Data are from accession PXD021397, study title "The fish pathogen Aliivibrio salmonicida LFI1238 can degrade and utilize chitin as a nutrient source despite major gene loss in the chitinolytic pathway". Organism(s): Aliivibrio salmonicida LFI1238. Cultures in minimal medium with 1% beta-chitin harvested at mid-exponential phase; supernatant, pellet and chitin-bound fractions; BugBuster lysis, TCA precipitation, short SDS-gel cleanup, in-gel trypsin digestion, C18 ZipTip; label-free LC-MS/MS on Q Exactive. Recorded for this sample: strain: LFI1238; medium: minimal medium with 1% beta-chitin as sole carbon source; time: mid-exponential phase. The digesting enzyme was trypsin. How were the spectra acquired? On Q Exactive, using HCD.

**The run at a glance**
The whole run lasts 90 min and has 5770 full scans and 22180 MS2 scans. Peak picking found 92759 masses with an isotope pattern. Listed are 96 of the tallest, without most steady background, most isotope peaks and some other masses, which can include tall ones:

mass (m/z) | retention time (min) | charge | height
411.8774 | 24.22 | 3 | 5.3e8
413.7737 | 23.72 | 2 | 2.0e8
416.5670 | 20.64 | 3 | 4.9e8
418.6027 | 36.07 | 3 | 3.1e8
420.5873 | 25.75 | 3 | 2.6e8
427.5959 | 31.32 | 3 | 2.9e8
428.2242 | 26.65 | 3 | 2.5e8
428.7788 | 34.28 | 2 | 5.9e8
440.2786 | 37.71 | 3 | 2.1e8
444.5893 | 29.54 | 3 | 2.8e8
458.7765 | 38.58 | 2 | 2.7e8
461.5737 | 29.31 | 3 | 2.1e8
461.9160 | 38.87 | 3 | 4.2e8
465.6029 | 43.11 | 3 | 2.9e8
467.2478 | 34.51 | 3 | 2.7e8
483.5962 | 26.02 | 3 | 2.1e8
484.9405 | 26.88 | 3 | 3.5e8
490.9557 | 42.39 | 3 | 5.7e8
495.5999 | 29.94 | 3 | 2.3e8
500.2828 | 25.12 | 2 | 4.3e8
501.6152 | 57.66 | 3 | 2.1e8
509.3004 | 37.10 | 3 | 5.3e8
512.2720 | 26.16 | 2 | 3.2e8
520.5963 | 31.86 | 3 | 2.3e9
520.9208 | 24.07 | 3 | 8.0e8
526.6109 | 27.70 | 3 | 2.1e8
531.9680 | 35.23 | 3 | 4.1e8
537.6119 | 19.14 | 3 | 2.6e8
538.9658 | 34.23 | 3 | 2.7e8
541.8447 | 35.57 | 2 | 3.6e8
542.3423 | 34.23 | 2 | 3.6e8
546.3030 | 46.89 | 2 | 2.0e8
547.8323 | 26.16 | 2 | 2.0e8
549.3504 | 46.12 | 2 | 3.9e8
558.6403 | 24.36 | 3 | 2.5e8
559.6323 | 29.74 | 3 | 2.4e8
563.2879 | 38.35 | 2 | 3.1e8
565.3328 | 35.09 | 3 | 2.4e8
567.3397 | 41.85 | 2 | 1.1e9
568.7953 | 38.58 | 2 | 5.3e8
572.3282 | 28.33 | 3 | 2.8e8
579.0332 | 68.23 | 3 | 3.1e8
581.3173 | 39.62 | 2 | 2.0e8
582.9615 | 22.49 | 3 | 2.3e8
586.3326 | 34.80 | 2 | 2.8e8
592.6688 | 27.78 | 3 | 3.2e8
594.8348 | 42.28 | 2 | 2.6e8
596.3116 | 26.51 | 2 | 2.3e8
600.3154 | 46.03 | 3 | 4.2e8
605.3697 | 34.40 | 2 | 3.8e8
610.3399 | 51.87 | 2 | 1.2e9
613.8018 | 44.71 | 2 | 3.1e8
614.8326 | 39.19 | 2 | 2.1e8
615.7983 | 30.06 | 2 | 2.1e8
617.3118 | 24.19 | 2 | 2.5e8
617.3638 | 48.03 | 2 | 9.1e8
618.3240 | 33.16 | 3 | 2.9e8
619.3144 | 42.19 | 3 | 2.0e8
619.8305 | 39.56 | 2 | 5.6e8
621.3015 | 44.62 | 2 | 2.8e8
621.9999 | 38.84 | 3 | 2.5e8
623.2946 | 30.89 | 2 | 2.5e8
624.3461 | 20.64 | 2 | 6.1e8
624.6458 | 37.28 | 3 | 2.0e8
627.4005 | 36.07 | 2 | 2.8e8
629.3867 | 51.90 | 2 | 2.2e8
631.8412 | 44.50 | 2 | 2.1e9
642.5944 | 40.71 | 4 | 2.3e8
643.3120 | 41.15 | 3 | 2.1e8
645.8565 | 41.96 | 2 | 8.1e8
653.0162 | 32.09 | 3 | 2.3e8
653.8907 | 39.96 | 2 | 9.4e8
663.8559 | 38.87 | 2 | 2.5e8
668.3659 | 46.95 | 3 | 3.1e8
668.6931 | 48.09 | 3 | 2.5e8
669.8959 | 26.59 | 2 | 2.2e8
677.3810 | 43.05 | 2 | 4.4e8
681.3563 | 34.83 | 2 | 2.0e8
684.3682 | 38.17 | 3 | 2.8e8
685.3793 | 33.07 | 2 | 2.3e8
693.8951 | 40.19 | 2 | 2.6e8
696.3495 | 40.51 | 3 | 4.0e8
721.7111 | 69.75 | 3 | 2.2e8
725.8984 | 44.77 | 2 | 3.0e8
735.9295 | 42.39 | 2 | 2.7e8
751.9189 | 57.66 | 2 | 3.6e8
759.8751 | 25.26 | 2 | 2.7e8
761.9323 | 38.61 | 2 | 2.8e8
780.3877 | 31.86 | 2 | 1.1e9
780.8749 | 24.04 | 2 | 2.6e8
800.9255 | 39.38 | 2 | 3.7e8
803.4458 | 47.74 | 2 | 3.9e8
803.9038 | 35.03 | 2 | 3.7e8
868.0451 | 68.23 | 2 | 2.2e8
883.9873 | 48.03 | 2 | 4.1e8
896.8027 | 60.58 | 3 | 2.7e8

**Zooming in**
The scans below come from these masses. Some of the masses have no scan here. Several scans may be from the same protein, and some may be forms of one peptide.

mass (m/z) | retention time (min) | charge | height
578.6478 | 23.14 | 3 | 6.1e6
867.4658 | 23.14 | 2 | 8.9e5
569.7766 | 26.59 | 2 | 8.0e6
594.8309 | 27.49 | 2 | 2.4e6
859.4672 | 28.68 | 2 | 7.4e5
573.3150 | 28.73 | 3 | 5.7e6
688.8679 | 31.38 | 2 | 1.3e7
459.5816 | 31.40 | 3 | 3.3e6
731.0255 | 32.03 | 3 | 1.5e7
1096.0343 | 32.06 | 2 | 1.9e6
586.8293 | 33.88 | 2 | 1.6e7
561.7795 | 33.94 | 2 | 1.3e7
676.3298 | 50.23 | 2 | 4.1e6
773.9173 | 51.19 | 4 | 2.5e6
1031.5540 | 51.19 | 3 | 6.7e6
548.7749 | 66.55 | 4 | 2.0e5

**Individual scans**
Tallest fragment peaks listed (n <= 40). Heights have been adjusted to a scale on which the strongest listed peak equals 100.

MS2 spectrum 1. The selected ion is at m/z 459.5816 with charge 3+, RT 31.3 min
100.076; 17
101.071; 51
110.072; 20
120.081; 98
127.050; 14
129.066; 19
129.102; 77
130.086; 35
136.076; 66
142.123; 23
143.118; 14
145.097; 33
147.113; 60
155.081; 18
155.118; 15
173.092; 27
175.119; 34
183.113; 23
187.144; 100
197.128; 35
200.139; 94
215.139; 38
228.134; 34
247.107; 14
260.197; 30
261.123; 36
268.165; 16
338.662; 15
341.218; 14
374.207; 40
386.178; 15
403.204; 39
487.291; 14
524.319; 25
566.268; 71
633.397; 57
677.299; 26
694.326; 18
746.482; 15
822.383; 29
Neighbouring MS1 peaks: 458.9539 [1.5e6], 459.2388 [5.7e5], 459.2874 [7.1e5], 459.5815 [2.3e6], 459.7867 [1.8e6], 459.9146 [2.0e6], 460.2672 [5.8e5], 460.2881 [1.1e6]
Assignments: a2 200.14, y4 566.27, imm. Y 136.08, imm. Q 101.07, y3 403.20, b2 228.13, y1 175.12, y7 822.38, y5-NH3 677.30, y5 694.33, y3-NH3 386.18, b3 341.22
Putative peptide: NLLTLGAQYNNR
Chance of being right: 99%
Source protein: Iron-containing alcohol dehydrogenase (VSAL_I1094, B6EJ51)

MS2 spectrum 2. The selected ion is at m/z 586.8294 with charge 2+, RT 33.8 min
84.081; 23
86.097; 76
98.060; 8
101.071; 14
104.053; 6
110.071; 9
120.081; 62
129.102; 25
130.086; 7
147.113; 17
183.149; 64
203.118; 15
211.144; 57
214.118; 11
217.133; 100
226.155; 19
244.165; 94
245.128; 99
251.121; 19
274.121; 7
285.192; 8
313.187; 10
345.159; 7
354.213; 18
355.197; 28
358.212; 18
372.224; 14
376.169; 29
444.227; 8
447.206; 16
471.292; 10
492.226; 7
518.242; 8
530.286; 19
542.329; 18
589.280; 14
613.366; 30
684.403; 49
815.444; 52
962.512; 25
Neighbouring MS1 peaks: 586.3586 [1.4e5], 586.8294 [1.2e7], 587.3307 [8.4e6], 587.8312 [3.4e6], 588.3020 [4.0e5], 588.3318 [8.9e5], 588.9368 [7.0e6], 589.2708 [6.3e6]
Assignments: internal PF-CO 217.13, internal PF 245.13, y2 244.17, imm. L/I 86.10, a2 183.15, imm. F 120.08, b2 211.14, y8 815.44, y7 684.40, y6 613.37, internal PFM 376.17, y3-NH3 355.20, y1-H2O 129.10, y9 962.51, imm. K-NH3 84.08, y2-H2O 226.16, y10^2+ 530.29, b3 358.21, y5 542.33, y3-H2O 354.21, y1 147.11, internal PFMA 447.21, y3 372.22, imm. Q 101.07, internal PFMAAA 589.28, internal AAA 214.12, internal AAAV 313.19, y4 471.29, internal PFMAA 518.24, internal MAA 274.12, internal MAAA 345.16, y1-NH3 130.09, imm. M 104.05
Putative peptide: LPFMAAAVQPK
Chance of being right: 99%
Source protein: Iron-containing alcohol dehydrogenase (VSAL_I1094, B6EJ51)

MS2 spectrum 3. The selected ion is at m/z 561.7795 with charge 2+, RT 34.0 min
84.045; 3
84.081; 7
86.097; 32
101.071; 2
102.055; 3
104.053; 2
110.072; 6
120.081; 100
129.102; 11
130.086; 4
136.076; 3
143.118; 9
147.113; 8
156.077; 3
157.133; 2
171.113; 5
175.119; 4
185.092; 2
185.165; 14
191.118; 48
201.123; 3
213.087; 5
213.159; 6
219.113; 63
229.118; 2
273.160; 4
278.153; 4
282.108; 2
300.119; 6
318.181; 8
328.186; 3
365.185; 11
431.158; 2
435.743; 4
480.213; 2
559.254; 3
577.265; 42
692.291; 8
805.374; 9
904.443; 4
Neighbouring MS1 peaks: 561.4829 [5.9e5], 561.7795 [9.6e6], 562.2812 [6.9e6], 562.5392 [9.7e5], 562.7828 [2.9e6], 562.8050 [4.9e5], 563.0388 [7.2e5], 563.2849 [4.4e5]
Assignments: imm. F 120.08, b2 219.11, a2 191.12, y5 577.27, imm. L/I 86.10, internal VL-CO 185.17, y3 365.19, y1-H2O 129.10, y7 805.37, internal AV-CO 143.12, y6 692.29, b3 318.18, y1 147.11, imm. K-NH3 84.08, internal PDS 300.12, internal VL 213.16, internal AV 171.11, internal DP 213.09, y8 904.44, y1-NH3 130.09, y2 278.15, internal LD-CO 201.12, internal VLD 328.19, y5-H2O 559.25, internal LD 229.12, internal PDS-H2O 282.11, internal PDSM 431.16, imm. M 104.05, y4 480.21, internal DP-CO 185.09
Putative peptide: FAVLDPDSMK
Chance of being right: 99%
Source protein: Iron-containing alcohol dehydrogenase (VSAL_I1094, B6EJ51)

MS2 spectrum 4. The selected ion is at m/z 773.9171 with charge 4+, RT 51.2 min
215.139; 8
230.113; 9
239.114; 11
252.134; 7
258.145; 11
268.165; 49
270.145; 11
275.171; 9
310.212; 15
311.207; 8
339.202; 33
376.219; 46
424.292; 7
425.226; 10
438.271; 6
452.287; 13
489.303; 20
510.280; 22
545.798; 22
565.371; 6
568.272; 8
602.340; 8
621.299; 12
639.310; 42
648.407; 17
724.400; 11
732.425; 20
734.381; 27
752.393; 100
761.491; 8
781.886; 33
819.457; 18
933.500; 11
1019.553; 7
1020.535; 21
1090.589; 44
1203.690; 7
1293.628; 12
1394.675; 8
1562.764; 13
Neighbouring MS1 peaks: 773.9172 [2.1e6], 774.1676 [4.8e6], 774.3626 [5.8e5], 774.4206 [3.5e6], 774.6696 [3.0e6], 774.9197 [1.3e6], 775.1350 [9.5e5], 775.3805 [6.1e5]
Assignments: b7 752.39, internal PLG 268.17, y3 376.22, b11 1090.59, b6 639.31, internal PLGA 339.20, y16^2+ 781.89, b7-H2O 734.38, b11^2+ 545.80, b10^2+ 510.28, y10 1020.54, y7 732.43, y4 489.30, y8 819.46, y16 1562.76, internal PLGAI 452.29, b6-H2O 621.30, y13 1293.63, y9 933.50, a7 724.40, y2-NH3 258.15, internal PAT 270.15, b2 239.11, b8^2+ 425.23, y2 275.17, internal TQ 230.11, b12^2+ 602.34, internal LT 215.14, b5 568.27, y14 1394.68, internal PAT-H2O 252.13, b10 1019.55, internal PLGAIL 565.37
Putative peptide: HTVTEAIPLGAILTLPATGSESNSGSVITQK
Chance of being right: 99%
Source protein: Iron-containing alcohol dehydrogenase (VSAL_I1094, B6EJ51)

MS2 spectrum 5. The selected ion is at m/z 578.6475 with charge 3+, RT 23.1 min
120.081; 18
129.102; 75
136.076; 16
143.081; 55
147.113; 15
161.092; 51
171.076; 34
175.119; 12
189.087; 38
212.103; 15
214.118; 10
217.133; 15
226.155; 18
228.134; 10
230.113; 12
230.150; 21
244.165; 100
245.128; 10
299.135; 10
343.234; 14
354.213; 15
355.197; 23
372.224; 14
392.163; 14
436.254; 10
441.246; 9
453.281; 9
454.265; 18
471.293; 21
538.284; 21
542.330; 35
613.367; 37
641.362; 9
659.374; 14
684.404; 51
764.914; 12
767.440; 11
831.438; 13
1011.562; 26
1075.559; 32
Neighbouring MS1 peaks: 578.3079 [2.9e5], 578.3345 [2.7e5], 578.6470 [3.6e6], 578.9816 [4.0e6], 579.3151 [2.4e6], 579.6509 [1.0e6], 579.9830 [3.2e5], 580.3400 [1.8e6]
Compared with scan 2, this peptide measures about 561.28 Da heavier. Shared peaks include that scan's y1, y2, y3, y4, y5, y6 and y7.
Assignments: y2 244.17, y1-H2O 129.10, internal AA 143.08, y7 684.40, a2 161.09, b2 189.09, y6 613.37, y5 542.33, b2-H2O 171.08, y10 1075.56, y10-CH4SO 1011.56, y3-NH3 355.20, internal TK 230.15, y4 471.29, y10^2+ 538.28, y4-NH3 454.27, y2-H2O 226.16, imm. F 120.08, y1 147.11, internal PF-CO 217.13, y3-H2O 354.21, internal TQ-H2O 212.10, b6 659.37, y3 372.22, internal PFM(ox) 392.16, internal TKL 343.23, y8 831.44, y14-NH3^2+ 764.91, internal TQ 230.11, y8-CH4SO 767.44, internal PF 245.13, internal AAA 214.12, internal VQ 228.13, b3-H2O 299.14, b6-H2O 641.36, y4-H2O 453.28
Putative peptide: STQTKLPFM(ox)AAAVQPK
Chance of being right: 99%
Source protein: Iron-containing alcohol dehydrogenase (VSAL_I1094, B6EJ51)

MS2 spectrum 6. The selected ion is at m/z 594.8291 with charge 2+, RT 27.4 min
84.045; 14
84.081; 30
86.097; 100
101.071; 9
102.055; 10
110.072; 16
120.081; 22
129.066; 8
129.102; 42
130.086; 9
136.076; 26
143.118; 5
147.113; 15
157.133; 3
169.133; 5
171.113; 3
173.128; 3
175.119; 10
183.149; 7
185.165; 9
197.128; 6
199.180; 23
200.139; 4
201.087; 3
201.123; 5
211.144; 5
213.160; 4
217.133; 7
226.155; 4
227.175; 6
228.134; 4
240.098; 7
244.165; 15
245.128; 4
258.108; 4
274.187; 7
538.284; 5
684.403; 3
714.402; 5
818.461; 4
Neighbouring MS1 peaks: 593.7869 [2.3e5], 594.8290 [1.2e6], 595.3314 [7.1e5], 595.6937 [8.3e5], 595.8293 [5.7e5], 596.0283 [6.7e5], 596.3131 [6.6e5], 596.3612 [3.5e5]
Relative to scan 2, the neutral mass is about 16.00 Da heavier. Recurring here: scan 2's b2, y1, y2 and y7. Moved by the same mass, divided by the ion's charge: that scan's y10^2+ to 538.28.
Assignments: imm. L/I 86.10, y1-H2O 129.10, imm. K-NH3 84.08, imm. F 120.08, y2 244.17, y1 147.11, imm. Q-NH3 84.05, y1-NH3 130.09, imm. Q 101.07, a2 183.15, b2 211.14, y10^2+ 538.28, y2-H2O 226.16, y7 684.40
Putative peptide: LPFM(ox)AAAVQPK
Chance of being right: 99%
Source protein: Iron-containing alcohol dehydrogenase (VSAL_I1094, B6EJ51)

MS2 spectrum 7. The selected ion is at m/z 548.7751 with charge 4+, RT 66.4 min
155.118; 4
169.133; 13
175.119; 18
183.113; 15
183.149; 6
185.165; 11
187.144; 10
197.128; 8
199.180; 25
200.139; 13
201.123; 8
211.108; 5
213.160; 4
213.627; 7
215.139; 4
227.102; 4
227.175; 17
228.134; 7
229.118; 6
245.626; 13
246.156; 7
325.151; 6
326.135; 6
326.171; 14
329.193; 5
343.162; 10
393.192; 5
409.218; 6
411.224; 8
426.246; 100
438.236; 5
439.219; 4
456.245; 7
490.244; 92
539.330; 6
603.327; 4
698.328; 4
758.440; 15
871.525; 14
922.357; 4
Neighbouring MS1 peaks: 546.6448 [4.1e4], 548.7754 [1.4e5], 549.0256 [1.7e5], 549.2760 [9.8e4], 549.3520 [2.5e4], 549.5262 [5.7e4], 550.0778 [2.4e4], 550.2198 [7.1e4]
Assignments: nothing assigned
Putative peptide: none found

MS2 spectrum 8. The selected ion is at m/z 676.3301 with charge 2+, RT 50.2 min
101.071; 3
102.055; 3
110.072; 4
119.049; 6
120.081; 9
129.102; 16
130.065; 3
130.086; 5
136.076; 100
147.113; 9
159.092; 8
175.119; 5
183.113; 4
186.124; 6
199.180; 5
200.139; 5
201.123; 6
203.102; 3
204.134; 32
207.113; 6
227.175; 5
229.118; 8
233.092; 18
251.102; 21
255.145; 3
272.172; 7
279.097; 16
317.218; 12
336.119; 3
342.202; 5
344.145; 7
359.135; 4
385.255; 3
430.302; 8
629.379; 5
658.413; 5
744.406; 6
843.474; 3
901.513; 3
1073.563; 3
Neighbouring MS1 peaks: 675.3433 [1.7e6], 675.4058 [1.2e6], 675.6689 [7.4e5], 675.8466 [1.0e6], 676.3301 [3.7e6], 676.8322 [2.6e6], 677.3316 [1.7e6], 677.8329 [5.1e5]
Assignments: imm. Y 136.08, y2 204.13, a2 251.10, y1-H2O 129.10, b2 279.10, y3 317.22, y1 147.11, y4 430.30, imm. W 159.09, internal DI 229.12, internal DI-CO 201.12, y2-H2O 186.12, internal IL-CO 199.18, y6 658.41, y1-NH3 130.09, internal DIL 342.20, internal IL 227.18, internal N(deam)GW 359.14, y8 901.51, y10 1073.56, b3 336.12
Putative peptide: YDGN(deam)GWDILIGK
Chance of being right: 99%
Source protein: Iron-containing alcohol dehydrogenase (VSAL_I1094, B6EJ51)

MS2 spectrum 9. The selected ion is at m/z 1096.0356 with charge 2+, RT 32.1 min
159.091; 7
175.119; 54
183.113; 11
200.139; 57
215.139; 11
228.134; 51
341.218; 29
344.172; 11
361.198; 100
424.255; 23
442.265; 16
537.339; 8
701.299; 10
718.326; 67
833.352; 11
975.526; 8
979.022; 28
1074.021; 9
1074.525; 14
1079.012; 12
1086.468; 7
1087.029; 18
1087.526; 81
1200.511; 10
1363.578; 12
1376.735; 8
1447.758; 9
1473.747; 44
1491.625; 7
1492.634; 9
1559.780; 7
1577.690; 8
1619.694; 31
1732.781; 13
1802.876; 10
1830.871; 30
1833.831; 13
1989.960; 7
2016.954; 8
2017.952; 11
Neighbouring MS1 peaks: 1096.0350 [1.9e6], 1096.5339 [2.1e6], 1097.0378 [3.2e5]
Relative to scan 1, the neutral mass is about 814.33 Da heavier. Shared peaks include that scan's b2, b3 and y1.
Assignments: y2 361.20, precursor-NH3^2+ 1087.53, y5 718.33, a2 200.14, y1 175.12, b2 228.13, b13 1473.75, y13-NH3 1619.69, b16 1830.87, b3 341.22, b4-H2O 424.26, precursor-H2O^2+ 1087.03, b4 442.27, y14-NH3 1732.78, y15-NH3 1833.83, y10-NH3 1363.58, internal LT 215.14, y6 833.35, y2-NH3 344.17, b17 isotope 2017.95, y9-NH3 1200.51, a16 1802.88, y5-NH3 701.30, y11-NH3 isotope 1492.63, b5-H2O 537.34, b17 2016.95, y8-NH3 1086.47, y11-NH3 1491.63, imm. W 159.09
Putative peptide: NLLTLGAQYNNRDNNEWR
Chance of being right: 90%
Source protein: Iron-containing alcohol dehydrogenase (VSAL_I1094, B6EJ51)

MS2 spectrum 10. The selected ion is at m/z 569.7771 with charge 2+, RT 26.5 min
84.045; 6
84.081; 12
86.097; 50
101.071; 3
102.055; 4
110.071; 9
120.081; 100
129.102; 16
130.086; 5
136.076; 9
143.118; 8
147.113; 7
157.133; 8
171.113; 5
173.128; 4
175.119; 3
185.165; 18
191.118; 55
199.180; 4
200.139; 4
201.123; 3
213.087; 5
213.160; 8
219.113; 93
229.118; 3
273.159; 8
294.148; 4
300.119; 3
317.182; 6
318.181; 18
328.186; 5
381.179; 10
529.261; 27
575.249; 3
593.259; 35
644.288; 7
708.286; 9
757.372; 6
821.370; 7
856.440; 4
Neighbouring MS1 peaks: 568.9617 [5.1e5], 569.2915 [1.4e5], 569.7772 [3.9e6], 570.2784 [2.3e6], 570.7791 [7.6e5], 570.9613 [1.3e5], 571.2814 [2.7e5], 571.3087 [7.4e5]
Against scan 3, this peptide measures about 16.00 Da heavier. Recurring here: scan 3's b2, b3 and y1. Moved by the same mass: scan 3's y2 to 294.15, y3 to 381.18, y5 to 593.26, y6 to 708.29, y7 to 821.37.
Assignments: imm. F 120.08, b2 219.11, a2 191.12, imm. L/I 86.10, y5 593.26, y5-CH4SO 529.26, internal VL-CO 185.17, b3 318.18, y1-H2O 129.10, imm. K-NH3 84.08, y3 381.18, y6 708.29, internal AV-CO 143.12, internal VL 213.16, y1 147.11, y6-CH4SO 644.29, y7 821.37, y3-CH4SO 317.18, y7-CH4SO 757.37, y1-NH3 130.09, internal AV 171.11, internal VLD 328.19, internal DP 213.09, y2 294.15, y8-CH4SO 856.44, internal LD 229.12, y5-H2O 575.25, internal LD-CO 201.12, internal PDS 300.12
Putative peptide: FAVLDPDSM(ox)K
Chance of being right: 99%
Source protein: Iron-containing alcohol dehydrogenase (VSAL_I1094, B6EJ51)

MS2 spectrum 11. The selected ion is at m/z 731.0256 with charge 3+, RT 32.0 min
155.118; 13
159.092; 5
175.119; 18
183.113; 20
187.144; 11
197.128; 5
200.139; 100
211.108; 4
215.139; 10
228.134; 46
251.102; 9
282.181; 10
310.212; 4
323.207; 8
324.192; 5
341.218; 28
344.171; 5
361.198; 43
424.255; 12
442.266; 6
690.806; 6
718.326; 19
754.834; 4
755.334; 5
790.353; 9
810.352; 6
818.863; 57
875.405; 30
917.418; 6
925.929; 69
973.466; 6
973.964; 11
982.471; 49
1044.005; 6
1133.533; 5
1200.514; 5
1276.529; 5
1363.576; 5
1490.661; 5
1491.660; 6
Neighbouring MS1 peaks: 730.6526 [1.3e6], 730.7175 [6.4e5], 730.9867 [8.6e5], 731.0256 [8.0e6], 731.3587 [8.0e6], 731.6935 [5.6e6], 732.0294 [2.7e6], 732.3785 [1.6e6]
Same neutral mass as scan 9, in a different charge state and at about the same time. Recurring here: that scan's b2, b3, b4, y1, y2 and y5.
Assignments: a2 200.14, y15^2+ 925.93, y13^2+ 818.86, y16^2+ 982.47, b2 228.13, y2 361.20, y14^2+ 875.41, b3 341.22, y5 718.33, y1 175.12, b4-H2O 424.26, y16-NH3^2+ 973.96, internal LT-CO 187.14, internal LT 215.14, y12^2+ 790.35, b3-H2O 323.21, y15-NH3^2+ 917.42, y10^2+ 690.81, b4 442.27, y11-H2O isotope 1491.66, y16-H2O^2+ 973.47, y13-NH3^2+ 810.35, y2-NH3 344.17, y10-NH3 1363.58, b3-NH3 324.19, y11-H2O 1490.66, y11^2+ isotope 755.33, imm. W 159.09, internal LT-H2O 197.13, y9-NH3 1200.51, y11^2+ 754.83, b2-NH3 211.11
Putative peptide: NLLTLGAQYNNRDNNEWR
Chance of being right: 99%
Source protein: Iron-containing alcohol dehydrogenase (VSAL_I1094, B6EJ51)

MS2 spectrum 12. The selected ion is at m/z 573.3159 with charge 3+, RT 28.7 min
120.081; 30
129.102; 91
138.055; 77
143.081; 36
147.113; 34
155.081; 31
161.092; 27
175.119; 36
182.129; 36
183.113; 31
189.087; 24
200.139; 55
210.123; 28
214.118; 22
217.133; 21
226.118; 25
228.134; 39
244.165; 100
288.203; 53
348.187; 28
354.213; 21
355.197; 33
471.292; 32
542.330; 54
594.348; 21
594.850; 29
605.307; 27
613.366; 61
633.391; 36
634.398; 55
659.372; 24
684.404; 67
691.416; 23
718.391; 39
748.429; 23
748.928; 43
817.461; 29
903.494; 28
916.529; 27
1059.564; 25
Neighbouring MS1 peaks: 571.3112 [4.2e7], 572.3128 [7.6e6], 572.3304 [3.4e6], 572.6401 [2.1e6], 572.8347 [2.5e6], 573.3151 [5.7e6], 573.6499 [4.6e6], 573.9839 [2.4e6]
Compared with scan 5, the neutral mass is about 15.99 Da lighter. The peaks in common include scan 5's b2, b6, y1, y2, y4, y5, y6 and y7. Shifted by that mass: that scan's y10 to 1059.56.
Assignments: y2 244.17, y1-H2O 129.10, y7 684.40, y6 613.37, y5 542.33, y1 147.11, y3-NH3 355.20, y4 471.29, imm. F 120.08, b8 903.49, a2 161.09, y10 1059.56, b6 659.37, b2 189.09, internal AAA 214.12, y3-H2O 354.21
Putative peptide: STQTKLPFMAAAVQPK
Chance of being right: 99%
Source protein: Iron-containing alcohol dehydrogenase (VSAL_I1094, B6EJ51)

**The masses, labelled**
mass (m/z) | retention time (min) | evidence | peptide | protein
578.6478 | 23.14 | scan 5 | STQTKLPFM(ox)AAAVQPK | Iron-containing alcohol dehydrogenase (B6EJ51)
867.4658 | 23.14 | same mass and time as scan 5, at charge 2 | STQTKLPFM(ox)AAAVQPK | Iron-containing alcohol dehydrogenase (B6EJ51)
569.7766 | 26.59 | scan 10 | FAVLDPDSM(ox)K | Iron-containing alcohol dehydrogenase (B6EJ51)
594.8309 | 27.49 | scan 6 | LPFM(ox)AAAVQPK | Iron-containing alcohol dehydrogenase (B6EJ51)
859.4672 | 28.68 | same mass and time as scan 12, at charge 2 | STQTKLPFMAAAVQPK | Iron-containing alcohol dehydrogenase (B6EJ51)
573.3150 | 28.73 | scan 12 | STQTKLPFMAAAVQPK | Iron-containing alcohol dehydrogenase (B6EJ51)
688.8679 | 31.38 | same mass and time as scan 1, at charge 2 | NLLTLGAQYNNR | Iron-containing alcohol dehydrogenase (B6EJ51)
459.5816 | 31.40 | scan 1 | NLLTLGAQYNNR | Iron-containing alcohol dehydrogenase (B6EJ51)
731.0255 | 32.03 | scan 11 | NLLTLGAQYNNRDNNEWR | Iron-containing alcohol dehydrogenase (B6EJ51)
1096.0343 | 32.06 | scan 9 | NLLTLGAQYNNRDNNEWR | Iron-containing alcohol dehydrogenase (B6EJ51)
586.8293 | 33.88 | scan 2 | LPFMAAAVQPK | Iron-containing alcohol dehydrogenase (B6EJ51)
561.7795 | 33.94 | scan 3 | FAVLDPDSMK | Iron-containing alcohol dehydrogenase (B6EJ51)
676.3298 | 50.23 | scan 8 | YDGN(deam)GWDILIGK | Iron-containing alcohol dehydrogenase (B6EJ51)
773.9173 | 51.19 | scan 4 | HTVTEAIPLGAILTLPATGSESNSGSVITQK | Iron-containing alcohol dehydrogenase (B6EJ51)
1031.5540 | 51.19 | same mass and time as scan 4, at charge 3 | HTVTEAIPLGAILTLPATGSESNSGSVITQK | Iron-containing alcohol dehydrogenase (B6EJ51)
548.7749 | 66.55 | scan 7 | unlabelled | -

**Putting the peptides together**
- Scans 1, 2, 3, 4, 5, 6, 8, 9, 10, 11 and 12: 7 peptides of Iron-containing alcohol dehydrogenase (VSAL_I1094, B6EJ51). These scans cover residues 109-177 and 219-236 of its 382 residues.